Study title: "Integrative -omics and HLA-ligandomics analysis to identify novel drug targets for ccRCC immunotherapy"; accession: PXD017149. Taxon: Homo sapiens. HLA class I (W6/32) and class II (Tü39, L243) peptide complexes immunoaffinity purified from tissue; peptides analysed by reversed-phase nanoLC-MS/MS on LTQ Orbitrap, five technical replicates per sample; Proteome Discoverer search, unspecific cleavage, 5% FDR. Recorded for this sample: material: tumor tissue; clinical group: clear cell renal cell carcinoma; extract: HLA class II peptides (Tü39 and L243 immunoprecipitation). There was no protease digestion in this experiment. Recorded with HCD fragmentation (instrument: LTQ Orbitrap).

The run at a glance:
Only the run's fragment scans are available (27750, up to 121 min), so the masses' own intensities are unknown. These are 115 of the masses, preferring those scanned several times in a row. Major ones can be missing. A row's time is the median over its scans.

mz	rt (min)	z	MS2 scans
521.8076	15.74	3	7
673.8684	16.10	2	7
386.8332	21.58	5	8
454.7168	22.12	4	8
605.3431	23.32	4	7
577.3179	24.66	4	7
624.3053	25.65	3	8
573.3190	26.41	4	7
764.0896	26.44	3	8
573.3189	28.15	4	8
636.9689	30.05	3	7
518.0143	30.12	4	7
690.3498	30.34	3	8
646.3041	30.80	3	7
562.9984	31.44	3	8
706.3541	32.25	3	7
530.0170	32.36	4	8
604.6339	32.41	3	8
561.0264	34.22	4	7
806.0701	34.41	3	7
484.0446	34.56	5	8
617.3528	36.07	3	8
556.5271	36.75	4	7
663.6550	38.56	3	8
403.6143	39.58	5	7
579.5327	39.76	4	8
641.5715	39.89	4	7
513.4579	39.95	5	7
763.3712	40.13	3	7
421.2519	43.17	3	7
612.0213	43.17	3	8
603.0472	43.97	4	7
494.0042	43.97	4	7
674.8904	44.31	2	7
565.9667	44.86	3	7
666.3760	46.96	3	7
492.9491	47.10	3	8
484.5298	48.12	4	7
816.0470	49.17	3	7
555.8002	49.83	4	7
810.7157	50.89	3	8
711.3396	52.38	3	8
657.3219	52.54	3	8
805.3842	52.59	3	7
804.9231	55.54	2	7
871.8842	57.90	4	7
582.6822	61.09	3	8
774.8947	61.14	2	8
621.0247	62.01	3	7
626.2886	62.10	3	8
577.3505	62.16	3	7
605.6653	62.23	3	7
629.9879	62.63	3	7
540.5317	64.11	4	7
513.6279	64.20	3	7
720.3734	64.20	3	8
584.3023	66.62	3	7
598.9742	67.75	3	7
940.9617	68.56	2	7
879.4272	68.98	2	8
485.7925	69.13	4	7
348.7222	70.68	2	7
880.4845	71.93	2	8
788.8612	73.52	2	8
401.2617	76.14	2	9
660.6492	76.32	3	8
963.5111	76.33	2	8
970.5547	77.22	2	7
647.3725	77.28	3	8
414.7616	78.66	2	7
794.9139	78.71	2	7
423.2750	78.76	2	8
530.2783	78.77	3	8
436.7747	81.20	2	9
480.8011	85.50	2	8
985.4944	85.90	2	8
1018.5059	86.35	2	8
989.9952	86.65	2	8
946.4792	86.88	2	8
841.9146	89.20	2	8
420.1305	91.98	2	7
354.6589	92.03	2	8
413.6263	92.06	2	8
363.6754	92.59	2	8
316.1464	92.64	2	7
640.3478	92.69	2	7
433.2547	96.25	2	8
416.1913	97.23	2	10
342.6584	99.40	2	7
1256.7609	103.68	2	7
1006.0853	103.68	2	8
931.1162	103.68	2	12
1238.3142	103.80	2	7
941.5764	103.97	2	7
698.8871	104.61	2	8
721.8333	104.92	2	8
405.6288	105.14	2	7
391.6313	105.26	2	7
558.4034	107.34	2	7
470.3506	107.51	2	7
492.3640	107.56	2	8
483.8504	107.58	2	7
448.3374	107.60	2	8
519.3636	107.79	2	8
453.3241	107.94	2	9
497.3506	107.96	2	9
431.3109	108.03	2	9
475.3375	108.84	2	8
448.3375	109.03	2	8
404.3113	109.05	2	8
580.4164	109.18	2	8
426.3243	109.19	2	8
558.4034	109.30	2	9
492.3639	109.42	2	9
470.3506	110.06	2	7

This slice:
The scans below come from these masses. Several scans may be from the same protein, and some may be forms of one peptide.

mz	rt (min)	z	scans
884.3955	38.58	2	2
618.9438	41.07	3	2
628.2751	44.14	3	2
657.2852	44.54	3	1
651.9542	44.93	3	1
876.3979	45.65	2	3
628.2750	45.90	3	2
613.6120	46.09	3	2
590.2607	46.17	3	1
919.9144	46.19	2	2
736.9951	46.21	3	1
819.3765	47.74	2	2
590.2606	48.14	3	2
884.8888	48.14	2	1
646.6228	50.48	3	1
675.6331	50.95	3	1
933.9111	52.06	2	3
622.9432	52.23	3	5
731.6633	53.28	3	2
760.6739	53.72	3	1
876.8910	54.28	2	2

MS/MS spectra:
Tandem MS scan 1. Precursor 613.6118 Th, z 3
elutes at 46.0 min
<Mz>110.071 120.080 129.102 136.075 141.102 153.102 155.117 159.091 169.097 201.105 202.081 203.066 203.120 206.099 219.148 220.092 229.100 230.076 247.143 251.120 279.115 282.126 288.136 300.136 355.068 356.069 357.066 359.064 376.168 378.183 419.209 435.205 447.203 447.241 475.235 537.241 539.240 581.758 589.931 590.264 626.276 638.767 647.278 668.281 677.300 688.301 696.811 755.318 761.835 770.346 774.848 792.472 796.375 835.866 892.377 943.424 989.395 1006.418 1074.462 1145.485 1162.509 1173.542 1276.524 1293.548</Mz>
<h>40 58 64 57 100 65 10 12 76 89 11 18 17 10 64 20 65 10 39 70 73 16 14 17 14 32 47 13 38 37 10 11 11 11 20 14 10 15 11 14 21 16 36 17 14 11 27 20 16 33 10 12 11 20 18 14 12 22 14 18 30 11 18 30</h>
ID: APMFVMGVNHEKYDNS
Estimated probability: 0.99
Source protein: Glyceraldehyde-3-phosphate dehydrogenase (GAPDH, P04406)
Peak labels: y2 220.092 | y5 626.276 | y6 755.318 | y7 892.377 | y8 1006.418 | y10 1162.509 | y10(2+) 581.758 | y11 1293.548 | y11(2+) 647.278 | y12(2+) 696.811 | y13(2+) 770.346 | y14(2+) 835.866 | y15(3+) 589.931 | b2 169.097 | b3 300.136 | b4 447.203 | y2-H2O 202.081 | y2-NH3 203.066 | y8-NH3 989.395 | y10-NH3 1145.485 | y11-NH3 1276.524 | y11-NH3(2+) 638.767 | y12-NH3(2+) 688.301 | y13-NH3(2+) 761.835 | b3-H2O 282.126 | a2 141.102 | a4 419.209 | int. PM-CO 201.105 | int. FV-CO 219.148 | int. PM 229.100 | int. DN 230.076 | int. FV 247.143 | int. MF-CO 251.120 | int. MF 279.115 | int. VMG 288.136 | int. PMF 376.168 | int. MFV 378.183 | int. FVMG 435.205 | int. PMFV 475.235 | imm. H 110.071 | imm. F 120.080 | imm. Y 136.075 | y15(3+) 13C 590.264

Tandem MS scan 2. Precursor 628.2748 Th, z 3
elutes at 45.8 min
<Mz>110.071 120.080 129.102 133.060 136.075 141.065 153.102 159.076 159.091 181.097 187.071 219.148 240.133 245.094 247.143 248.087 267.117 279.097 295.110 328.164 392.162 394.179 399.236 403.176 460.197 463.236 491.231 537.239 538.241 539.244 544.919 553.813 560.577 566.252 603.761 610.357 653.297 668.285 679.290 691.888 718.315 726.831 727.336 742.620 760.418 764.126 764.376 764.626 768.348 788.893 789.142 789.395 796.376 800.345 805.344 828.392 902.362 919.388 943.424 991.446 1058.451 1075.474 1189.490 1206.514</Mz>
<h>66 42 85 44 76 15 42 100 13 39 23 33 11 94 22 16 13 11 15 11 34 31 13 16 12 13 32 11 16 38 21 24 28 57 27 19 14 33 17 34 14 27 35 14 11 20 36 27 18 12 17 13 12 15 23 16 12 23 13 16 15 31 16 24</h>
ID: DAPM[+15.9949]FVMGVNHEKYDN
Estimated probability: 0.99
Source protein: Glyceraldehyde-3-phosphate dehydrogenase (GAPDH, P04406)
Peak labels: y1 133.060 | y2 248.087 | y4 539.244 | y5 668.285 | y6 805.344 | y6(2+) 403.176 | y7 919.388 | y7(2+) 460.197 | y9 1075.474 | y9(2+) 538.241 | y10 1206.514 | y10(2+) 603.761 | y11(2+) 653.297 | y12(2+) 726.831 | y13(2+) 800.345 | y14(3+) 566.252 | b2 187.071 | y7-NH3 902.362 | y9-NH3 1058.451 | y10-NH3 1189.490 | y12-NH3(2+) 718.315 | y13-CH4SO(2+) 768.348 | a2 159.076 | int. FV-CO 219.148 | int. PM[+15.9949] 245.094 | int. FV 247.143 | int. M[+15.9949]F-CO 267.117 | int. YD 279.097 | int. M[+15.9949]F 295.110 | int. PM[+15.9949]F 392.162 | int. M[+15.9949]FV 394.179 | int. PM[+15.9949]FV 491.231 | int. PM[+15.9949]FVMG 679.290 | imm. H 110.071 | imm. F 120.080 | imm. Y 136.075 | y12(2+) 13C 727.336

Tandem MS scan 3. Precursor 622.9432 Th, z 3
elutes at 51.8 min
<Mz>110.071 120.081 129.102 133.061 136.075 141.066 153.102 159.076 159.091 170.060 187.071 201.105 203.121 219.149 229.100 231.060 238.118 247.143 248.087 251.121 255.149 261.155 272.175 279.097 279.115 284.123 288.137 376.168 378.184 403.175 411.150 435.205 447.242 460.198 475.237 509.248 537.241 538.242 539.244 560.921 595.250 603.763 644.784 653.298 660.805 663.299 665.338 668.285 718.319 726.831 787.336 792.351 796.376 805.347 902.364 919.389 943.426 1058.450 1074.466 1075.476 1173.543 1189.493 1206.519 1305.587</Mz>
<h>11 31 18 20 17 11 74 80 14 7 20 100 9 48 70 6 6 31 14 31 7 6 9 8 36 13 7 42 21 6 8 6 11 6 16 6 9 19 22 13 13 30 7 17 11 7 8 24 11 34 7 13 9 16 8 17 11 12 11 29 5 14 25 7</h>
Relative to scan 2, this peptide measures about 15.99 Da lighter. The peaks in common include scan 2's y7, y7(2+), y9, y9(2+), y10, y10(2+), y11(2+) and y12(2+). Moved by the same mass, divided by the ion's charge: that scan's y14(3+) to 560.921.
ID: DAPMFVMGVNHEKYDN
Estimated probability: 0.99
Source protein: Glyceraldehyde-3-phosphate dehydrogenase (GAPDH, P04406)
Peak labels: y1 133.061 | y2 248.087 | y3 411.150 | y4 539.244 | y5 668.285 | y6 805.347 | y6(2+) 403.175 | y7 919.389 | y7(2+) 460.198 | y9 1075.476 | y9(2+) 538.242 | y10 1206.519 | y10(2+) 603.763 | y11 1305.587 | y11(2+) 653.298 | y12(2+) 726.831 | y14(3+) 560.921 | b2 187.071 | b3 284.123 | y2-NH3 231.060 | y6-H2O 787.336 | y7-NH3 902.364 | y9-NH3 1058.450 | y10-NH3 1189.493 | y10-NH3(2+) 595.250 | y11-NH3(2+) 644.784 | y12-NH3(2+) 718.319 | a2 159.076 | int. PM-CO 201.105 | int. FV-CO 219.149 | int. PM 229.100 | int. FV 247.143 | int. MF-CO 251.121 | int. YD 279.097 | int. MF 279.115 | int. VMG 288.137 | int. PMF 376.168 | int. MFV 378.184 | int. FVMG 435.205 | int. PMFV 475.237 | int. NHEK 509.248 | int. PMFVMG 663.299 | imm. H 110.071 | imm. F 120.081 | imm. Y 136.075

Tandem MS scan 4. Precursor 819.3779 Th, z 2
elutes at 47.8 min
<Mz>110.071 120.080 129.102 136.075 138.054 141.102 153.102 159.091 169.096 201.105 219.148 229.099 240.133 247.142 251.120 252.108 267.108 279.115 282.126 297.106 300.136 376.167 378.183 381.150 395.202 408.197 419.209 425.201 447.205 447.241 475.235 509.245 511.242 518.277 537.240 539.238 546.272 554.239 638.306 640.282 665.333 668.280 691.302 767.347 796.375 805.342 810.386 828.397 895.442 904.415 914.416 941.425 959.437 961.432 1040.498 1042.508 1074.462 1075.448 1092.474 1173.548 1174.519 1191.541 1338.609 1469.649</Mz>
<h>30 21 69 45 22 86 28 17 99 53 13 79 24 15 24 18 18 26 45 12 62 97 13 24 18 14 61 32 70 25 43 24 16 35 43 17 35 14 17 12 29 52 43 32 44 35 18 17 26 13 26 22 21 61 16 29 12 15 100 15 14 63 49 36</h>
Compared with scan 1, this peptide measures about 201.07 Da lighter. Recurring here: scan 1's b2, b3 and b4. Shifted by that mass: that scan's y5 to 425.201 (y3 here), y6 to 554.239 (y4 here), y7 to 691.302 (y5 here), y8 to 805.342 (y6 here), y10 to 961.432 (y8 here).
ID: APMFVMGVNHEKYD
Estimated probability: 0.99
Source protein: Glyceraldehyde-3-phosphate dehydrogenase (GAPDH, P04406)
Peak labels: y2 297.106 | y3 425.201 | y4 554.239 | y5 691.302 | y6 805.342 | y7 904.415 | y8 961.432 | y9 1092.474 | y10 1191.541 | y11 1338.609 | y12 1469.649 | b2 169.096 | b3 300.136 | b4 447.205 | b5 546.272 | y9-H2O 1074.462 | y9-NH3 1075.448 | y10-NH3 1174.519 | b3-H2O 282.126 | a2 141.102 | a4 419.209 | a5 518.277 | int. PM-CO 201.105 | int. FV-CO 219.148 | int. PM 229.099 | int. FV 247.142 | int. MF-CO 251.120 | int. NH 252.108 | int. HE 267.108 | int. MF 279.115 | int. PMF 376.167 | int. MFV 378.183 | int. NHE 381.150 | int. HEK 395.202 | int. GVNH 408.197 | int. PMFV 475.235 | int. NHEK 509.245 | imm. H 110.071 | imm. F 120.080 | imm. Y 136.075

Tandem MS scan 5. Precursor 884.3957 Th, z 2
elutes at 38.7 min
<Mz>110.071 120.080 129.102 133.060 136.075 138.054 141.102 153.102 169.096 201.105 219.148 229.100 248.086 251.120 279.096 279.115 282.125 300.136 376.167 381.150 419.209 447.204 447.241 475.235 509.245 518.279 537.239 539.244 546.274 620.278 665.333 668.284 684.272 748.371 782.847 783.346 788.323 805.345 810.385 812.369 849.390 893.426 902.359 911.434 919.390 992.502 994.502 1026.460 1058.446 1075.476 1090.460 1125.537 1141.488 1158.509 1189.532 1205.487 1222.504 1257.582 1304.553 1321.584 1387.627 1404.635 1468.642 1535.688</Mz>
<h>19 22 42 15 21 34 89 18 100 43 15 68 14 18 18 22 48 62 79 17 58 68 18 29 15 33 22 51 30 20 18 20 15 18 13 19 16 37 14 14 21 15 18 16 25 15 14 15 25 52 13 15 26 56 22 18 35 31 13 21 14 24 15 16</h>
Against scan 2, this peptide measures about 115.03 Da lighter. The peaks in common include that scan's y1, y2, y4, y5, y6, y7 and y9.
ID: APMFVM[+15.9949]GVNHEKYDN
Estimated probability: 0.99
Source protein: Glyceraldehyde-3-phosphate dehydrogenase (GAPDH, P04406)
Peak labels: y1 133.060 | y2 248.086 | y4 539.244 | y5 668.284 | y6 805.345 | y7 919.390 | y9 1075.476 | y10 1222.504 | y11 1321.584 | y12 1468.642 | b2 169.096 | b3 300.136 | b4 447.204 | b5 546.274 | b8 849.390 | y6-NH3 788.323 | y7-NH3 902.359 | y9-NH3 1058.446 | y10-CH4SO 1158.509 | y10-NH3 1205.487 | y11-CH4SO 1257.582 | y11-NH3 1304.553 | y13-CH4SO 1535.688 | b3-H2O 282.125 | a2 141.102 | a4 419.209 | a5 518.279 | int. PM-CO 201.105 | int. PM 229.100 | int. MF-CO 251.120 | int. YD 279.096 | int. MF 279.115 | int. PMF 376.167 | int. NHE 381.150 | int. PMFV 475.235 | int. NHEK 509.245 | imm. H 110.071 | imm. F 120.080 | imm. Y 136.075

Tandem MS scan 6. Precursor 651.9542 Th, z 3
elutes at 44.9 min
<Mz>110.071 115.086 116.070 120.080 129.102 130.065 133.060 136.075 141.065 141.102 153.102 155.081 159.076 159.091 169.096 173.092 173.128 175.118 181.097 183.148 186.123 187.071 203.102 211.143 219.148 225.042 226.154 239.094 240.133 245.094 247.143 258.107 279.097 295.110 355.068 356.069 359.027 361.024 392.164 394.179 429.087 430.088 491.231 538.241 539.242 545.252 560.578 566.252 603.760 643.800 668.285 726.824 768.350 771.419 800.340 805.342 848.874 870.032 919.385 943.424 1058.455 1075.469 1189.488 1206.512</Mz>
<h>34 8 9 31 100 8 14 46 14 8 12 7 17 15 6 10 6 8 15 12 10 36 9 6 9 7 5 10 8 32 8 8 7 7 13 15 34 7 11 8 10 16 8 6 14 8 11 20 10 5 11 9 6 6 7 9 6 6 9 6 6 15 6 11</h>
Compared with scan 2, the neutral mass is about 71.04 Da heavier. Shared peaks include that scan's y7, y9, y9(2+), y10, y10(2+), y12(2+), y13(2+) and y14(3+). Moved by the same mass: scan 2's b2 to 258.107 (b3 here).
ID: ADAPM[+15.9949]FVMGVNHEKYDN
Estimated probability: 0.99
Source protein: Glyceraldehyde-3-phosphate dehydrogenase (GAPDH, P04406)
Peak labels: y1 133.060 | y4 539.242 | y5 668.285 | y6 805.342 | y7 919.385 | y9 1075.469 | y9(2+) 538.241 | y10 1206.512 | y10(2+) 603.760 | y12(2+) 726.824 | y13(2+) 800.340 | y14(2+) 848.874 | y14(3+) 566.252 | b2 187.071 | b3 258.107 | y9-NH3 1058.455 | y10-NH3 1189.488 | y13-CH4SO(2+) 768.350 | a2 159.076 | int. PM[+15.9949]F 392.164 | int. M[+15.9949]FV 394.179 | int. PM[+15.9949]FV 491.231 | imm. H 110.071 | imm. F 120.080 | imm. Y 136.075

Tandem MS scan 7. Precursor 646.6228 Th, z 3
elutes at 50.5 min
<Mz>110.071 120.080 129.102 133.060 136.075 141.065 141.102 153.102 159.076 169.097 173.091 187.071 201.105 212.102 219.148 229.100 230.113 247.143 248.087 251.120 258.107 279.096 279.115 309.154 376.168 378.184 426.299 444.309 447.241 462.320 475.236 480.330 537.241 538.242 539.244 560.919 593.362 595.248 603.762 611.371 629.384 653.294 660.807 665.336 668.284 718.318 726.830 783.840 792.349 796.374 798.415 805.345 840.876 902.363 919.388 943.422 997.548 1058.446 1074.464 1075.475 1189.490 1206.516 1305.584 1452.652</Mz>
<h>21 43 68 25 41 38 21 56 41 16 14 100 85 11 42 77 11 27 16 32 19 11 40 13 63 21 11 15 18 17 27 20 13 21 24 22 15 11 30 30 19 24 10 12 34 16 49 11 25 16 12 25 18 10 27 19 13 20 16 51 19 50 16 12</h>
Relative to scan 6, this peptide measures about 15.99 Da lighter. Shared peaks include that scan's y5, y6, y7, y9, y9(2+), y10, y10(2+) and y12(2+). Moved by the same mass, divided by the ion's charge: that scan's y13(2+) to 792.349, y14(2+) to 840.876, y14(3+) to 560.919.
ID: ADAPMFVMGVNHEKYDN
Estimated probability: 0.99
Source protein: Glyceraldehyde-3-phosphate dehydrogenase (GAPDH, P04406)
Peak labels: y1 133.060 | y2 248.087 | y4 539.244 | y5 668.284 | y6 805.345 | y7 919.388 | y9 1075.475 | y9(2+) 538.242 | y10 1206.516 | y10(2+) 603.762 | y11 1305.584 | y11(2+) 653.294 | y12 1452.652 | y12(2+) 726.830 | y13(2+) 792.349 | y14(2+) 840.876 | y14(3+) 560.919 | b2 187.071 | b3 258.107 | y7-NH3 902.363 | y9-NH3 1058.446 | y10-NH3 1189.490 | y10-NH3(2+) 595.248 | y12-NH3(2+) 718.318 | y13-NH3(2+) 783.840 | a2 159.076 | a3 230.113 | int. AP-CO 141.102 | int. AP 169.097 | int. PM-CO 201.105 | int. FV-CO 219.148 | int. PM 229.100 | int. FV 247.143 | int. MF-CO 251.120 | int. YD 279.096 | int. MF 279.115 | int. PMF 376.168 | int. MFV 378.184 | int. PMFV 475.236 | imm. H 110.071 | imm. F 120.080 | imm. Y 136.075

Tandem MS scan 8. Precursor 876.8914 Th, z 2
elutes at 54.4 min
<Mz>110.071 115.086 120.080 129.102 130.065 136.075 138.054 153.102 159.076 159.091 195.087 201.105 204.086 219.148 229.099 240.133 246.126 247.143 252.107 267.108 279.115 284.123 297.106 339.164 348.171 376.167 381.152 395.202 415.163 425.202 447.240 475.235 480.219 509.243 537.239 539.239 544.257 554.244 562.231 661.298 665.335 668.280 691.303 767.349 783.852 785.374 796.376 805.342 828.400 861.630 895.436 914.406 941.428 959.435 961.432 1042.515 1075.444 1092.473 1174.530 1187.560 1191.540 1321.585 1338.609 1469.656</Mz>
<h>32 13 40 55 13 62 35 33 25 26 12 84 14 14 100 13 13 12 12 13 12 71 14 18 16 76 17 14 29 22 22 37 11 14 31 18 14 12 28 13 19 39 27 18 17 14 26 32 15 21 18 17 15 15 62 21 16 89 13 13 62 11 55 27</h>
Against scan 3, the neutral mass is about 114.04 Da lighter. The peaks in common include scan 3's b3. Moved by the same mass: scan 3's y3 to 297.106 (y2 here), y4 to 425.202 (y3 here), y5 to 554.244 (y4 here), y6 to 691.303 (y5 here), y7 to 805.342 (y6 here).
ID: DAPMFVMGVNHEKYD
Estimated probability: 0.99
Source protein: Glyceraldehyde-3-phosphate dehydrogenase (GAPDH, P04406)
Peak labels: y2 297.106 | y3 425.202 | y4 554.244 | y5 691.303 | y6 805.342 | y8 961.432 | y9 1092.473 | y10 1191.540 | y11 1338.609 | y12 1469.656 | y13(2+) 783.852 | b3 284.123 | b4 415.163 | b5 562.231 | b6 661.298 | y9-NH3 1075.444 | y11-NH3 1321.585 | a2 159.076 | int. PM-CO 201.105 | int. FV-CO 219.148 | int. PM 229.099 | int. FV 247.143 | int. NH 252.107 | int. HE 267.108 | int. MF 279.115 | int. PMF 376.167 | int. NHE 381.152 | int. HEK 395.202 | int. PMFV 475.235 | int. VNHE 480.219 | int. NHEK 509.243 | imm. H 110.071 | imm. F 120.080 | imm. Y 136.075

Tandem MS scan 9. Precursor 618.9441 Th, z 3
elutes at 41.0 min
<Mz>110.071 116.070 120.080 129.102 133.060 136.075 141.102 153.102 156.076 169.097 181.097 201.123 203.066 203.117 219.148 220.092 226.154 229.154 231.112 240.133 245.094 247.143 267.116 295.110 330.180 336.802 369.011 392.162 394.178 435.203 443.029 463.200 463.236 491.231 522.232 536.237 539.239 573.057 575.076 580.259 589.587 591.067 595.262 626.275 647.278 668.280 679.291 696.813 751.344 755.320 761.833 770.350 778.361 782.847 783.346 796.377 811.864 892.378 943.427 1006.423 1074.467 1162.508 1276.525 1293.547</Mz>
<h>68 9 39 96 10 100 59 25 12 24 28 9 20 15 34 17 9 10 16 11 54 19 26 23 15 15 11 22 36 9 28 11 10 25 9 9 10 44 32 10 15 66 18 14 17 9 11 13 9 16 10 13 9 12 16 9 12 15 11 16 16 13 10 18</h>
Relative to scan 1, the neutral mass is about 16.00 Da heavier. The peaks in common include scan 1's y6, y7, y8, y10, y11, y11(2+), y12(2+) and y13(2+). Shifted by that mass, divided by the ion's charge: that scan's b4 to 463.200, y15(3+) to 595.262.
ID: APM[+15.9949]FVMGVNHEKYDNS
Estimated probability: 0.99
Source protein: Glyceraldehyde-3-phosphate dehydrogenase (GAPDH, P04406)
Peak labels: y2 220.092 | y5 626.275 | y6 755.320 | y7 892.378 | y8 1006.423 | y10 1162.508 | y11 1293.547 | y11(2+) 647.278 | y12(2+) 696.813 | y13(2+) 770.350 | y15(3+) 595.262 | b2 169.097 | b4 463.200 | y2-NH3 203.066 | y11-NH3 1276.525 | y13-NH3(2+) 761.833 | a2 141.102 | a4 435.203 | int. PM[+15.9949]F 392.162 | int. M[+15.9949]FV 394.178 | int. PM[+15.9949]FV 491.231 | int. EKYD 536.237 | int. PM[+15.9949]FVMG 679.291 | imm. H 110.071 | imm. F 120.080 | imm. Y 136.075

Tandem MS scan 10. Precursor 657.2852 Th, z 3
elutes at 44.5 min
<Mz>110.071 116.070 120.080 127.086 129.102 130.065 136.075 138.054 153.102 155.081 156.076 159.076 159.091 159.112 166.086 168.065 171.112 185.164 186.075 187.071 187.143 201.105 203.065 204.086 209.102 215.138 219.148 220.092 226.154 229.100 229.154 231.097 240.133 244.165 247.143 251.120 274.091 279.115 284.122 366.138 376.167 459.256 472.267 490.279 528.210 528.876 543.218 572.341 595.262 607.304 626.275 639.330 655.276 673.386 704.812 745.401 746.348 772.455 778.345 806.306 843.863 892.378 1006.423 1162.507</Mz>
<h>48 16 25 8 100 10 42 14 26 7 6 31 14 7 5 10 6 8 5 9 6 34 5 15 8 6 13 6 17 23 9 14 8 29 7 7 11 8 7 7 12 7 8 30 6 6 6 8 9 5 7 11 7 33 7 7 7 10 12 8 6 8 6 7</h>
Compared with scan 2, this peptide measures about 87.03 Da heavier. Recurring here: scan 2's b2. Moved by the same mass: scan 2's y1 to 220.092 (y2 here), y4 to 626.275 (y5 here), y6 to 892.378 (y7 here), y7 to 1006.423 (y8 here), y9 to 1162.507 (y10 here).
ID: DAPMFVM[+15.9949]GVNHEKYDNS
Estimated probability: 0.99
Source protein: Glyceraldehyde-3-phosphate dehydrogenase (GAPDH, P04406)
Peak labels: y2 220.092 | y5 626.275 | y7 892.378 | y8 1006.423 | y10 1162.507 | y11(2+) 655.276 | y12(2+) 704.812 | y13(2+) 778.345 | y14(2+) 843.863 | y15(3+) 595.262 | b2 187.071 | b3 284.122 | y2-NH3 203.065 | y13-CH4SO(2+) 746.348 | a2 159.076 | int. PMF 376.167 | imm. H 110.071 | imm. F 120.080 | imm. Y 136.075

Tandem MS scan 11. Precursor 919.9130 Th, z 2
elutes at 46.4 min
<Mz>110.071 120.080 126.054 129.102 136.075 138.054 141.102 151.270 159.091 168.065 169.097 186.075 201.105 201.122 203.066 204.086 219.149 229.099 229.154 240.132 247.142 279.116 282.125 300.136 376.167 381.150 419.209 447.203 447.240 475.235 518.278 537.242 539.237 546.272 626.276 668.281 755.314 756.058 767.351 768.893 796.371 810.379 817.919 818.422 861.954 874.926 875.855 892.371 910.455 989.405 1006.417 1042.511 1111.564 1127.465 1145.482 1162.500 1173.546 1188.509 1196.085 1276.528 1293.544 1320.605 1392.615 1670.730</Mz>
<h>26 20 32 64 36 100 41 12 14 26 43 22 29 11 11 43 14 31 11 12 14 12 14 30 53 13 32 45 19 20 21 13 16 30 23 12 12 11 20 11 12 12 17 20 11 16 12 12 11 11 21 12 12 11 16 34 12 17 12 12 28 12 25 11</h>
The same neutral mass as scan 1, at another charge and at about the same time. Shared peaks include that scan's b3, b4, y5, y6, y7, y8, y10 and y11.
ID: APMFVMGVNHEKYDNS
Estimated probability: 0.99
Source protein: Glyceraldehyde-3-phosphate dehydrogenase (GAPDH, P04406)
Peak labels: y5 626.276 | y6 755.314 | y7 892.371 | y8 1006.417 | y10 1162.500 | y11 1293.544 | y12 1392.615 | y14 1670.730 | b2 169.097 | b3 300.136 | b4 447.203 | b5 546.272 | y2-NH3 203.066 | y10-NH3 1145.482 | y11-NH3 1276.528 | b3-H2O 282.125 | a2 141.102 | a4 419.209 | a5 518.278 | int. PMF 376.167 | int. NHE 381.150 | int. PMFV 475.235 | imm. H 110.071 | imm. F 120.080 | imm. Y 136.075

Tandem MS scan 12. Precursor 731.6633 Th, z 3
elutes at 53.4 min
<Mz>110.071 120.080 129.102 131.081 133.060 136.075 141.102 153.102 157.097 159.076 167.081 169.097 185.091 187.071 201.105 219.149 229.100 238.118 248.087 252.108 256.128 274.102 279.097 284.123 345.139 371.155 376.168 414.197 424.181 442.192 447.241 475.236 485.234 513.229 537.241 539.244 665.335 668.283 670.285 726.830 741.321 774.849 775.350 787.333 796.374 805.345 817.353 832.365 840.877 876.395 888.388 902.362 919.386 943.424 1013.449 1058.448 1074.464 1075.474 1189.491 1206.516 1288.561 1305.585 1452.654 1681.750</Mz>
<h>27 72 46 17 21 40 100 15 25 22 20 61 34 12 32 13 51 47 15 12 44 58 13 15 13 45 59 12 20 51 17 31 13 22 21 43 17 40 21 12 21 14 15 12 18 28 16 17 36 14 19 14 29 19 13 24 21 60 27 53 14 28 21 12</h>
Against scan 7, the neutral mass is about 255.12 Da heavier. Recurring here: scan 7's y6, y7, y9, y10, y11, y12, y12(2+) and y14(2+). Shifted by that mass: that scan's b2 to 442.192 (b5 here), b3 to 513.229 (b6 here).
ID: APSADAPMFVMGVNHEKYDN
Estimated probability: 0.99
Source protein: Glyceraldehyde-3-phosphate dehydrogenase (GAPDH, P04406)
Peak labels: y1 133.060 | y2 248.087 | y4 539.244 | y5 668.283 | y6 805.345 | y7 919.386 | y9 1075.474 | y10 1206.516 | y11 1305.585 | y12 1452.654 | y12(2+) 726.830 | y14(2+) 840.877 | y15(2+) 876.395 | b2 169.097 | b3 256.128 | b5 442.192 | b6 513.229 | b8 741.321 | b9 888.388 | y6-H2O 787.333 | y7-NH3 902.362 | y9-NH3 1058.448 | y10-NH3 1189.491 | y11-NH3 1288.561 | y14-NH3(2+) 832.365 | b3-H2O 238.118 | b5-H2O 424.181 | a2 141.102 | a5 414.197 | a6 485.234 | int. GV-CO 129.102 | int. SA-CO 131.081 | int. GV 157.097 | int. SA 159.076 | int. PS-H2O 167.081 | int. PS 185.091 | int. AD 187.071 | int. PM-CO 201.105 | int. PM 229.100 | int. NH 252.108 | int. SAD 274.102 | int. YD 279.097 | int. DAP 284.123 | int. SADA 345.139 | int. PSAD 371.155 | int. PMF 376.168 | int. PMFV 475.236 | imm. H 110.071 | imm. F 120.080 | imm. Y 136.075

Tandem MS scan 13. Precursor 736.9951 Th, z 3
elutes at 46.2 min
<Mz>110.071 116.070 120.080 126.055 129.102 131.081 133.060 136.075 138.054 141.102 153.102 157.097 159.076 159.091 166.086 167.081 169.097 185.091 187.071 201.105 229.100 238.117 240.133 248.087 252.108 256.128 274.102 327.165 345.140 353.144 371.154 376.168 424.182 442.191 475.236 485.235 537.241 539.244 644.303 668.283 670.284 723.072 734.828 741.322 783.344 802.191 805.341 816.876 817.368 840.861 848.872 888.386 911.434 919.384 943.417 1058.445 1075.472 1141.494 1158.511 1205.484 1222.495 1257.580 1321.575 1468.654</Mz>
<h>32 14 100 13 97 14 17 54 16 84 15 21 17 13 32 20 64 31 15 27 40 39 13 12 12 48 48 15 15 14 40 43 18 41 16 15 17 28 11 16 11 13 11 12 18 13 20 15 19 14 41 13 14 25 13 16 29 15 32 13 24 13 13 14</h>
Compared with scan 12, the neutral mass is about 16.00 Da heavier. The peaks in common include that scan's b9, y1, y2, y4, y5, y6, y7 and y9. Moved by the same mass, divided by the ion's charge: scan 12's y10 to 1222.495, y11 to 1321.575, y12 to 1468.654, y12(2+) to 734.828, y14(2+) to 848.872.
ID: APSADAPMFVM[+15.9949]GVNHEKYDN
Estimated probability: 0.99
Source protein: Glyceraldehyde-3-phosphate dehydrogenase (GAPDH, P04406)
Peak labels: y1 133.060 | y2 248.087 | y4 539.244 | y5 668.283 | y6 805.341 | y7 919.384 | y9 1075.472 | y10 1222.495 | y11 1321.575 | y12 1468.654 | y12(2+) 734.828 | y14(2+) 848.872 | b2 169.097 | b3 256.128 | b4 327.165 | b5 442.191 | b8 741.322 | b9 888.386 | y9-NH3 1058.445 | y10-CH4SO 1158.511 | y10-NH3 1205.484 | y11-CH4SO 1257.580 | y14-CH4SO(2+) 816.876 | b3-H2O 238.117 | b5-H2O 424.182 | a2 141.102 | int. GV-CO 129.102 | int. SA-CO 131.081 | int. GV 157.097 | int. SA 159.076 | int. PS-H2O 167.081 | int. PS 185.091 | int. AD 187.071 | int. PM-CO 201.105 | int. PM 229.100 | int. NH 252.108 | int. SAD 274.102 | int. SADA 345.140 | int. PSAD 371.154 | int. PMF 376.168 | int. PMFV 475.236 | imm. H 110.071 | imm. F 120.080 | imm. Y 136.075

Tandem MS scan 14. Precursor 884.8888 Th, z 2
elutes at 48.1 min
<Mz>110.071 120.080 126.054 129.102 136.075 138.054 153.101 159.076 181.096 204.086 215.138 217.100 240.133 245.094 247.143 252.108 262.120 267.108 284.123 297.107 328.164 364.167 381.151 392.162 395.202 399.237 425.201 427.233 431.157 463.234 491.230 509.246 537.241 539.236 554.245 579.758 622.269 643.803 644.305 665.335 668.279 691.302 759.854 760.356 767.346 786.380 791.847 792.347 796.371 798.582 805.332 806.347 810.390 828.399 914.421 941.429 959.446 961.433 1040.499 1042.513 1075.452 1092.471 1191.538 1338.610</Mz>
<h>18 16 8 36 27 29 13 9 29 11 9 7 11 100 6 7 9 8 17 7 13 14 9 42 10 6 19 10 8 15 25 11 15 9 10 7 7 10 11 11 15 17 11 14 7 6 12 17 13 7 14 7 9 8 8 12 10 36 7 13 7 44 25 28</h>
Relative to scan 8, this peptide measures about 15.99 Da heavier. The peaks in common include that scan's y2, y3, y4, y5, y8, y9, y10 and y11. Moved by the same mass, divided by the ion's charge: that scan's b4 to 431.157, y13(2+) to 791.847.
ID: DAPM[+15.9949]FVMGVNHEKYD
Estimated probability: 0.99
Source protein: Glyceraldehyde-3-phosphate dehydrogenase (GAPDH, P04406)
Peak labels: y2 297.107 | y3 425.201 | y4 554.245 | y5 691.302 | y8 961.433 | y9 1092.471 | y10 1191.538 | y11 1338.610 | y13(2+) 791.847 | b3 284.123 | b4 431.157 | y9-NH3 1075.452 | y13-CH4SO(2+) 759.854 | a2 159.076 | int. NHE 381.151 | int. PM[+15.9949]F 392.162 | int. HEK 395.202 | int. PM[+15.9949]FV 491.230 | int. NHEK 509.246 | int. PM[+15.9949]FVM 622.269 | imm. H 110.071 | imm. F 120.080 | imm. Y 136.075 | y13-CH4SO(2+) 13C 760.356 | y13(2+) 13C 792.347

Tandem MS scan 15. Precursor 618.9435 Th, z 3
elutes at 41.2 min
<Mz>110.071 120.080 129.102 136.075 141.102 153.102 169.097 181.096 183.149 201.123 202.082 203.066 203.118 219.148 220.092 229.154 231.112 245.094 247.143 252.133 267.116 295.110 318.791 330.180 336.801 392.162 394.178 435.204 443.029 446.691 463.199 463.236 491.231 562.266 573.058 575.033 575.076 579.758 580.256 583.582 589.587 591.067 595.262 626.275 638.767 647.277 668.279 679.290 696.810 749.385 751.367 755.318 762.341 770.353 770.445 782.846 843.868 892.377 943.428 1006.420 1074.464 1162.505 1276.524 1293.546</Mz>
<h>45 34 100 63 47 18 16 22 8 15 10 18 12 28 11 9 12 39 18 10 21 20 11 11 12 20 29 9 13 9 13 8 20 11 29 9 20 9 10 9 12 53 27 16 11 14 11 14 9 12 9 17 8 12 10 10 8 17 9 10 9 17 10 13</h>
Same precursor as scan 9 and at about the same time. Shared peaks include scan 9's y7, y8, y10, y11, y11(2+), y12(2+), y13(2+) and y15(3+).
ID: APM[+15.9949]FVMGVNHEKYDNS
Estimated probability: 0.99
Source protein: Glyceraldehyde-3-phosphate dehydrogenase (GAPDH, P04406)
Peak labels: y2 220.092 | y5 626.275 | y6 755.318 | y7 892.377 | y7(2+) 446.691 | y8 1006.420 | y10 1162.505 | y11 1293.546 | y11(2+) 647.277 | y12(2+) 696.810 | y13(2+) 770.353 | y14(2+) 843.868 | y15(3+) 595.262 | b2 169.097 | b4 463.199 | b5 562.266 | y2-H2O 202.082 | y2-NH3 203.066 | y11-NH3 1276.524 | y11-NH3(2+) 638.767 | b3-CH4SO 252.133 | a2 141.102 | a4 435.204 | int. PM[+15.9949]F 392.162 | int. M[+15.9949]FV 394.178 | int. PM[+15.9949]FV 491.231 | int. PM[+15.9949]FVMG 679.290 | imm. H 110.071 | imm. F 120.080 | imm. Y 136.075

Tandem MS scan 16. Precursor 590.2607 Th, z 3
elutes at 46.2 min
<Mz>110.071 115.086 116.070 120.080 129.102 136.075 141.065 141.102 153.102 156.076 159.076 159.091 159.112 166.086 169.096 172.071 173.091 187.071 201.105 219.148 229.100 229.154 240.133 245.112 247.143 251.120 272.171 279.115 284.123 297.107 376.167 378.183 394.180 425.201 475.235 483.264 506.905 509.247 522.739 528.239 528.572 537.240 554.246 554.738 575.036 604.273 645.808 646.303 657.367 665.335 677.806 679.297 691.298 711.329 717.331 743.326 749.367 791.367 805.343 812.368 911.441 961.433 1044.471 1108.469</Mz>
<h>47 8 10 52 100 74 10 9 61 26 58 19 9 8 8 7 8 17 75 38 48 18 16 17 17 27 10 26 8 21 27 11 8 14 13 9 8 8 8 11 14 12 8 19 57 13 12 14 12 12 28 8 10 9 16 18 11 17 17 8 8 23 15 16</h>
Same neutral mass as scan 14, at another charge, but 2 min earlier. A modification may sit on another residue here, which would move the fragments between the two sites. Recurring here: scan 14's b3, y2, y3, y4, y5 and y8.
ID: DAPMFVM[+15.9949]GVNHEKYD
Estimated probability: 0.99
Source protein: Glyceraldehyde-3-phosphate dehydrogenase (GAPDH, P04406)
Peak labels: y2 297.107 | y3 425.201 | y4 554.246 | y5 691.298 | y6 805.343 | y8 961.433 | y9 1108.469 | y9(2+) 554.738 | y10(2+) 604.273 | y11(2+) 677.806 | y12(2+) 743.326 | y13(3+) 528.239 | b2 187.071 | b3 284.123 | y9-CH4SO 1044.471 | y9-CH4SO(2+) 522.739 | y11-CH4SO(2+) 645.808 | y12-CH4SO(2+) 711.329 | a2 159.076 | int. PMF 376.167 | int. MFV 378.183 | int. FVM[+15.9949] 394.180 | int. PMFV 475.235 | int. NHEK 509.247 | imm. H 110.071 | imm. F 120.080 | imm. Y 136.075 | y13(3+) 13C 528.572

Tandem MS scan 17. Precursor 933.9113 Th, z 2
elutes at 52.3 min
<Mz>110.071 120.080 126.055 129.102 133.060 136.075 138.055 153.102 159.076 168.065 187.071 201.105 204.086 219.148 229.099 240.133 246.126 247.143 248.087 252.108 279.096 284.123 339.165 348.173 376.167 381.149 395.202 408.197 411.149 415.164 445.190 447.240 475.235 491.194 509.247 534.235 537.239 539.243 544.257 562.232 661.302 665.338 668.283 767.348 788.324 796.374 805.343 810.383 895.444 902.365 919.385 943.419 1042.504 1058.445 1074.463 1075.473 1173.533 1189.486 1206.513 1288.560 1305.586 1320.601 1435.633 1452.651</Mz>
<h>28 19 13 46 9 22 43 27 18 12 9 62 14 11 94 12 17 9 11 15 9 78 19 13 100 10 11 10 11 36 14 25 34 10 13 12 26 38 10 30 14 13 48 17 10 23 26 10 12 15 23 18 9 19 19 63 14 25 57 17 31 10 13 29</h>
Same neutral mass as scan 3, in a different charge state and at about the same time. The peaks in common include that scan's y3, y4, y5, y6, y7, y9, y10 and y11.
ID: DAPMFVMGVNHEKYDN
Estimated probability: 0.99
Source protein: Glyceraldehyde-3-phosphate dehydrogenase (GAPDH, P04406)
Peak labels: y1 133.060 | y2 248.087 | y3 411.149 | y4 539.243 | y5 668.283 | y6 805.343 | y7 919.385 | y9 1075.473 | y10 1206.513 | y11 1305.586 | y12 1452.651 | b2 187.071 | b3 284.123 | b4 415.164 | b5 562.232 | b6 661.302 | y6-NH3 788.324 | y7-NH3 902.365 | y9-NH3 1058.445 | y10-NH3 1189.486 | y11-NH3 1288.560 | y12-NH3 1435.633 | a2 159.076 | a5 534.235 | int. PM-CO 201.105 | int. FV-CO 219.148 | int. PM 229.099 | int. FV 247.143 | int. NH 252.108 | int. YD 279.096 | int. PMF 376.167 | int. NHE 381.149 | int. HEK 395.202 | int. GVNH 408.197 | int. PMFV 475.235 | int. NHEK 509.247 | imm. H 110.071 | imm. F 120.080 | imm. Y 136.075

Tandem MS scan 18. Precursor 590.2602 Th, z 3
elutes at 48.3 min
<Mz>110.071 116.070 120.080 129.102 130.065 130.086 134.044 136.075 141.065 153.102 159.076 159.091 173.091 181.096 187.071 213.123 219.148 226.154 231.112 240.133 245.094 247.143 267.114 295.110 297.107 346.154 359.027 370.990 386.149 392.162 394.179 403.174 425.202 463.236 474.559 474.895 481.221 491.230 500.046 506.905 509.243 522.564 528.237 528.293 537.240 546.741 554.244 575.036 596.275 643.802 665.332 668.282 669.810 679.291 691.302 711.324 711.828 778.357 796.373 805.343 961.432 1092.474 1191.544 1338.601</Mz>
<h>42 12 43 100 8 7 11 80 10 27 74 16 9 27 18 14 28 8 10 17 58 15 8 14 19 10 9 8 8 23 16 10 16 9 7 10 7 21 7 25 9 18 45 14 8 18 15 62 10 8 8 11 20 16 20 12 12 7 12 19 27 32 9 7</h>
Same precursor as scan 16, but 2 min later. A modification may sit on another residue here, which would move the fragments between the two sites. Shared peaks include scan 16's b2, y2, y3, y4, y5, y6, y8 and y13(3+).
ID: DAPM[+15.9949]FVMGVNHEKYD
Estimated probability: 0.99
Source protein: Glyceraldehyde-3-phosphate dehydrogenase (GAPDH, P04406)
Peak labels: y1 134.044 | y2 297.107 | y3 425.202 | y4 554.244 | y5 691.302 | y5(2+) 346.154 | y6 805.343 | y6(2+) 403.174 | y8 961.432 | y8(2+) 481.221 | y9 1092.474 | y9(2+) 546.741 | y10 1191.544 | y10(2+) 596.275 | y11 1338.601 | y11(2+) 669.810 | y13(3+) 528.237 | b2 187.071 | a2 159.076 | int. FV-CO 219.148 | int. PM[+15.9949] 245.094 | int. FV 247.143 | int. M[+15.9949]F-CO 267.114 | int. M[+15.9949]F 295.110 | int. PM[+15.9949]F 392.162 | int. M[+15.9949]FV 394.179 | int. PM[+15.9949]FV 491.230 | int. NHEK 509.243 | int. PM[+15.9949]FVMG 679.291 | imm. H 110.071 | imm. F 120.080 | imm. Y 136.075

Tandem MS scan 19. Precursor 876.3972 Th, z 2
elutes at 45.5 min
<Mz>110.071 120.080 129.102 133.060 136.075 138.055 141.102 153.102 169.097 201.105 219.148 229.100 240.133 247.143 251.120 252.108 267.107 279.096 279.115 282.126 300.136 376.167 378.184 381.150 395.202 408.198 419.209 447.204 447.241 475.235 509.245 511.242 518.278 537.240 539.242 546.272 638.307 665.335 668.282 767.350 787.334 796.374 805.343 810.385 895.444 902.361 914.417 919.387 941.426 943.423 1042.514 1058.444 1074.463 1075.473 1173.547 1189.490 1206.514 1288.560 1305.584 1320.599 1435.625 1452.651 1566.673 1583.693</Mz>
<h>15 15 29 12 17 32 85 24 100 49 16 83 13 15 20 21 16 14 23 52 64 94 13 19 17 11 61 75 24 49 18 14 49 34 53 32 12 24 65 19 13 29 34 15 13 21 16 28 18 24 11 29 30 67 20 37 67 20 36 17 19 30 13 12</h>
Relative to scan 5, the neutral mass is about 16.00 Da lighter. Shared peaks include scan 5's b4, b5, y1, y4, y5, y6, y7 and y9. Shifted by that mass: that scan's y10 to 1206.514, y11 to 1305.584, y12 to 1452.651.
ID: APMFVMGVNHEKYDN
Estimated probability: 0.99
Source protein: Glyceraldehyde-3-phosphate dehydrogenase (GAPDH, P04406)
Peak labels: y1 133.060 | y4 539.242 | y5 668.282 | y6 805.343 | y7 919.387 | y9 1075.473 | y10 1206.514 | y11 1305.584 | y12 1452.651 | y13 1583.693 | b2 169.097 | b3 300.136 | b4 447.204 | b5 546.272 | y6-H2O 787.334 | y7-NH3 902.361 | y9-NH3 1058.444 | y10-NH3 1189.490 | y11-NH3 1288.560 | y12-NH3 1435.625 | y13-NH3 1566.673 | b3-H2O 282.126 | a2 141.102 | a4 419.209 | a5 518.278 | int. PM-CO 201.105 | int. FV-CO 219.148 | int. PM 229.100 | int. FV 247.143 | int. MF-CO 251.120 | int. NH 252.108 | int. HE 267.107 | int. YD 279.096 | int. MF 279.115 | int. PMF 376.167 | int. MFV 378.184 | int. NHE 381.150 | int. HEK 395.202 | int. GVNH 408.198 | int. PMFV 475.235 | int. NHEK 509.245 | imm. H 110.071 | imm. F 120.080 | imm. Y 136.075

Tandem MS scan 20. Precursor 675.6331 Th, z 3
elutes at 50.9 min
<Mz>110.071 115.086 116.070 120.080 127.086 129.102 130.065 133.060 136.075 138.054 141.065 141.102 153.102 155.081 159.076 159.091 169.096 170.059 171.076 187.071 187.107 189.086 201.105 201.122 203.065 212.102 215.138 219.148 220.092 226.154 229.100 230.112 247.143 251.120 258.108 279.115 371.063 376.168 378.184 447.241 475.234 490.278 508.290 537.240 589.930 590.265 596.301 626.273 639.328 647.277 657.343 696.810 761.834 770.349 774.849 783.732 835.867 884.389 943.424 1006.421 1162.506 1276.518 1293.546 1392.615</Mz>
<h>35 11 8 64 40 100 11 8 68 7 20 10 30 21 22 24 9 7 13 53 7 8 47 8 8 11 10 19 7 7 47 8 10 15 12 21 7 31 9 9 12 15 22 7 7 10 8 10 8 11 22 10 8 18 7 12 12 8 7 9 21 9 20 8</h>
Compared with scan 7, the neutral mass is about 87.03 Da heavier. Shared peaks include that scan's b2 and b3. Shifted by that mass: that scan's y1 to 220.092 (y2 here), y4 to 626.273 (y5 here), y7 to 1006.421 (y8 here), y9 to 1162.506 (y10 here), y10 to 1293.546 (y11 here).
ID: ADAPMFVMGVNHEKYDNS
Estimated probability: 0.99
Source protein: Glyceraldehyde-3-phosphate dehydrogenase (GAPDH, P04406)
Peak labels: y2 220.092 | y5 626.273 | y8 1006.421 | y10 1162.506 | y11 1293.546 | y11(2+) 647.277 | y12 1392.615 | y12(2+) 696.810 | y13(2+) 770.349 | y14(2+) 835.867 | y15(2+) 884.389 | y15(3+) 589.930 | b2 187.071 | b3 258.108 | y2-NH3 203.065 | y11-NH3 1276.518 | y13-NH3(2+) 761.834 | a2 159.076 | a3 230.112 | int. PMF 376.168 | int. MFV 378.184 | int. PMFV 475.234 | imm. H 110.071 | imm. F 120.080 | imm. Y 136.075 | y15(3+) 13C 590.265

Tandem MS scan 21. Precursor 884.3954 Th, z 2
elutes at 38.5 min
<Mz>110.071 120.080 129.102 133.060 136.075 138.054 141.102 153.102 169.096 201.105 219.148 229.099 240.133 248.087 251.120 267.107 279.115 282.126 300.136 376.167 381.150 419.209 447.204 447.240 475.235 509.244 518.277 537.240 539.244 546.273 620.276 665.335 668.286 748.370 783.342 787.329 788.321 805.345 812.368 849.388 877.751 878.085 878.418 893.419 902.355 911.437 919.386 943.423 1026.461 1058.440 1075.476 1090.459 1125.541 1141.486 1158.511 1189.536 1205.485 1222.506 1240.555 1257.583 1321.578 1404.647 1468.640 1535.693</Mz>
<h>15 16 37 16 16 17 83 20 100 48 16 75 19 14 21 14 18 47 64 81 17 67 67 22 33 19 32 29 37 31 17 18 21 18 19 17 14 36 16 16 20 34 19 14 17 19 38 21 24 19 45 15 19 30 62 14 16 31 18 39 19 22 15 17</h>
Same precursor as scan 5 and at about the same time. Recurring here: that scan's y4, y5, y6, y7, y9, y10, y11 and y12.
ID: APMFVM[+15.9949]GVNHEKYDN
Estimated probability: 0.99
Source protein: Glyceraldehyde-3-phosphate dehydrogenase (GAPDH, P04406)
Peak labels: y1 133.060 | y2 248.087 | y4 539.244 | y5 668.286 | y6 805.345 | y7 919.386 | y9 1075.476 | y10 1222.506 | y11 1321.578 | y12 1468.640 | b2 169.096 | b3 300.136 | b4 447.204 | b5 546.273 | b8 849.388 | y6-H2O 787.329 | y6-NH3 788.321 | y7-NH3 902.355 | y9-NH3 1058.440 | y10-CH4SO 1158.511 | y10-NH3 1205.485 | y11-CH4SO 1257.583 | y12-CH4SO 1404.647 | y13-CH4SO 1535.693 | b3-H2O 282.126 | a2 141.102 | a4 419.209 | a5 518.277 | int. PM-CO 201.105 | int. PM 229.099 | int. MF-CO 251.120 | int. HE 267.107 | int. MF 279.115 | int. PMF 376.167 | int. NHE 381.150 | int. PMFV 475.235 | int. NHEK 509.244 | imm. H 110.071 | imm. F 120.080 | imm. Y 136.075

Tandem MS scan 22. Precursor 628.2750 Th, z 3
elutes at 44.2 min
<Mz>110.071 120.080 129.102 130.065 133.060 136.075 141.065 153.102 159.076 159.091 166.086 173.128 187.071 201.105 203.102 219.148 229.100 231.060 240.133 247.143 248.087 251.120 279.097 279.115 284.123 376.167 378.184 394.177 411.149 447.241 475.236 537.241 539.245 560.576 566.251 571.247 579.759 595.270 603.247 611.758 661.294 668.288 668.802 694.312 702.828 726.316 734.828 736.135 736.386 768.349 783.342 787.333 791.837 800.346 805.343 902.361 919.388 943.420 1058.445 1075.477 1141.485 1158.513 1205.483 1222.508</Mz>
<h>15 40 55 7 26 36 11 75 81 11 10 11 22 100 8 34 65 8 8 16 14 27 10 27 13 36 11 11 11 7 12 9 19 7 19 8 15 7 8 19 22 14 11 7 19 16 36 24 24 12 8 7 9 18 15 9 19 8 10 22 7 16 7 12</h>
The same precursor as scan 2, but 2 min earlier. A modification may sit on another residue here, which would move the fragments between the two sites. Recurring here: that scan's y2, y4, y5, y6, y7, y9, y13(2+) and y14(3+).
ID: DAPMFVM[+15.9949]GVNHEKYDN
Estimated probability: 0.99
Source protein: Glyceraldehyde-3-phosphate dehydrogenase (GAPDH, P04406)
Peak labels: y1 133.060 | y2 248.087 | y3 411.149 | y4 539.245 | y5 668.288 | y6 805.343 | y7 919.388 | y9 1075.477 | y10 1222.508 | y10(2+) 611.758 | y12(2+) 734.828 | y13(2+) 800.346 | y14(3+) 566.251 | b2 187.071 | b3 284.123 | b6 661.294 | y2-NH3 231.060 | y6-H2O 787.333 | y7-NH3 902.361 | y9-NH3 1058.445 | y10-CH4SO 1158.513 | y10-NH3 1205.483 | y10-CH4SO(2+) 579.759 | y10-NH3(2+) 603.247 | y12-CH4SO(2+) 702.828 | y12-NH3(2+) 726.316 | y13-CH4SO(2+) 768.349 | y13-NH3(2+) 791.837 | a2 159.076 | int. PM-CO 201.105 | int. FV-CO 219.148 | int. PM 229.100 | int. FV 247.143 | int. MF-CO 251.120 | int. YD 279.097 | int. MF 279.115 | int. PMF 376.167 | int. MFV 378.184 | int. FVM[+15.9949] 394.177 | int. PMFV 475.236 | imm. H 110.071 | imm. F 120.080 | imm. Y 136.075

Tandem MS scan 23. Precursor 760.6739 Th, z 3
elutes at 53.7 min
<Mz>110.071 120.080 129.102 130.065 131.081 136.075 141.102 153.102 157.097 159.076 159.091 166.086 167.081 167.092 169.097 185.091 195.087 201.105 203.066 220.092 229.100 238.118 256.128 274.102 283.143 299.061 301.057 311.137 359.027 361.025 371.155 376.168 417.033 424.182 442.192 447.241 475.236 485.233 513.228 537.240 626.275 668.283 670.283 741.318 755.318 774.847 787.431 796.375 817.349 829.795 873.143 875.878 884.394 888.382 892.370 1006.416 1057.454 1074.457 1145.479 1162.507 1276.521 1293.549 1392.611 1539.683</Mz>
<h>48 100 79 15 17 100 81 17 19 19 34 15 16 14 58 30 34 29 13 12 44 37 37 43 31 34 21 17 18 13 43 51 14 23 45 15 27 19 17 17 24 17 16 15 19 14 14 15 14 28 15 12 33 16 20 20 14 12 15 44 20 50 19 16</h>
Compared with scan 12, the neutral mass is about 87.03 Da heavier. The peaks in common include that scan's b2, b3, b5, b6, b8 and b9. Moved by the same mass: that scan's y1 to 220.092 (y2 here), y4 to 626.275 (y5 here), y5 to 755.318 (y6 here), y6 to 892.370 (y7 here), y7 to 1006.416 (y8 here).
ID: APSADAPMFVMGVNHEKYDNS
Estimated probability: 0.99
Source protein: Glyceraldehyde-3-phosphate dehydrogenase (GAPDH, P04406)
Peak labels: y2 220.092 | y5 626.275 | y6 755.318 | y7 892.370 | y8 1006.416 | y10 1162.507 | y11 1293.549 | y12 1392.611 | y13 1539.683 | y15(2+) 884.394 | b2 169.097 | b3 256.128 | b5 442.192 | b6 513.228 | b8 741.318 | b9 888.382 | y2-NH3 203.066 | y10-NH3 1145.479 | y11-NH3 1276.521 | y15-NH3(2+) 875.878 | b3-H2O 238.118 | b5-H2O 424.182 | a2 141.102 | a6 485.233 | int. GV-CO 129.102 | int. SA-CO 131.081 | int. GV 157.097 | int. SA 159.076 | int. PS-H2O 167.081 | int. PS 185.091 | int. PM-CO 201.105 | int. PM 229.100 | int. SAD 274.102 | int. PSAD 371.155 | int. PMF 376.168 | int. PMFV 475.236 | imm. H 110.071 | imm. F 120.080 | imm. Y 136.075

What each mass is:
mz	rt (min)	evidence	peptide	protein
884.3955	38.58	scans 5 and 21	APMFVM[+15.9949]GVNHEKYDN	GAPDH
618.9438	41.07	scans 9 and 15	APM[+15.9949]FVMGVNHEKYDNS	GAPDH
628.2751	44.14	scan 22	DAPMFVM[+15.9949]GVNHEKYDN	GAPDH
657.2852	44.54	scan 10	DAPMFVM[+15.9949]GVNHEKYDNS	GAPDH
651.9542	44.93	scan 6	ADAPM[+15.9949]FVMGVNHEKYDN	GAPDH
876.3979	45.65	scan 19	APMFVMGVNHEKYDN	GAPDH
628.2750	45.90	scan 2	DAPM[+15.9949]FVMGVNHEKYDN	GAPDH
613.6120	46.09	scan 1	APMFVMGVNHEKYDNS	GAPDH
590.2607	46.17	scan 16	DAPMFVM[+15.9949]GVNHEKYD	GAPDH
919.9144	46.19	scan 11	APMFVMGVNHEKYDNS	GAPDH
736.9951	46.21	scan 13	APSADAPMFVM[+15.9949]GVNHEKYDN	GAPDH
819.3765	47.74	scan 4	APMFVMGVNHEKYD	GAPDH
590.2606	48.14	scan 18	DAPM[+15.9949]FVMGVNHEKYD	GAPDH
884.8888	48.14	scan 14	DAPM[+15.9949]FVMGVNHEKYD	GAPDH
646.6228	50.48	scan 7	ADAPMFVMGVNHEKYDN	GAPDH
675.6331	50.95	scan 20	ADAPMFVMGVNHEKYDNS	GAPDH
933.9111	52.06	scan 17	DAPMFVMGVNHEKYDN	GAPDH
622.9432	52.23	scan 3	DAPMFVMGVNHEKYDN	GAPDH
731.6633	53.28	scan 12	APSADAPMFVMGVNHEKYDN	GAPDH
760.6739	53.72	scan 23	APSADAPMFVMGVNHEKYDNS	GAPDH
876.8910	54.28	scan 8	DAPMFVMGVNHEKYD	GAPDH

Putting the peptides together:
- Scans 1, 2, 3, 4, 5, 6, 7, 8, 9, 10, 11, 12, 13, 14, 15, 16, 17, 18, 19, 20, 21, 22 and 23: 10 peptides of Glyceraldehyde-3-phosphate dehydrogenase (GAPDH, P04406). These scans cover residues 123-143 of its 335 residues.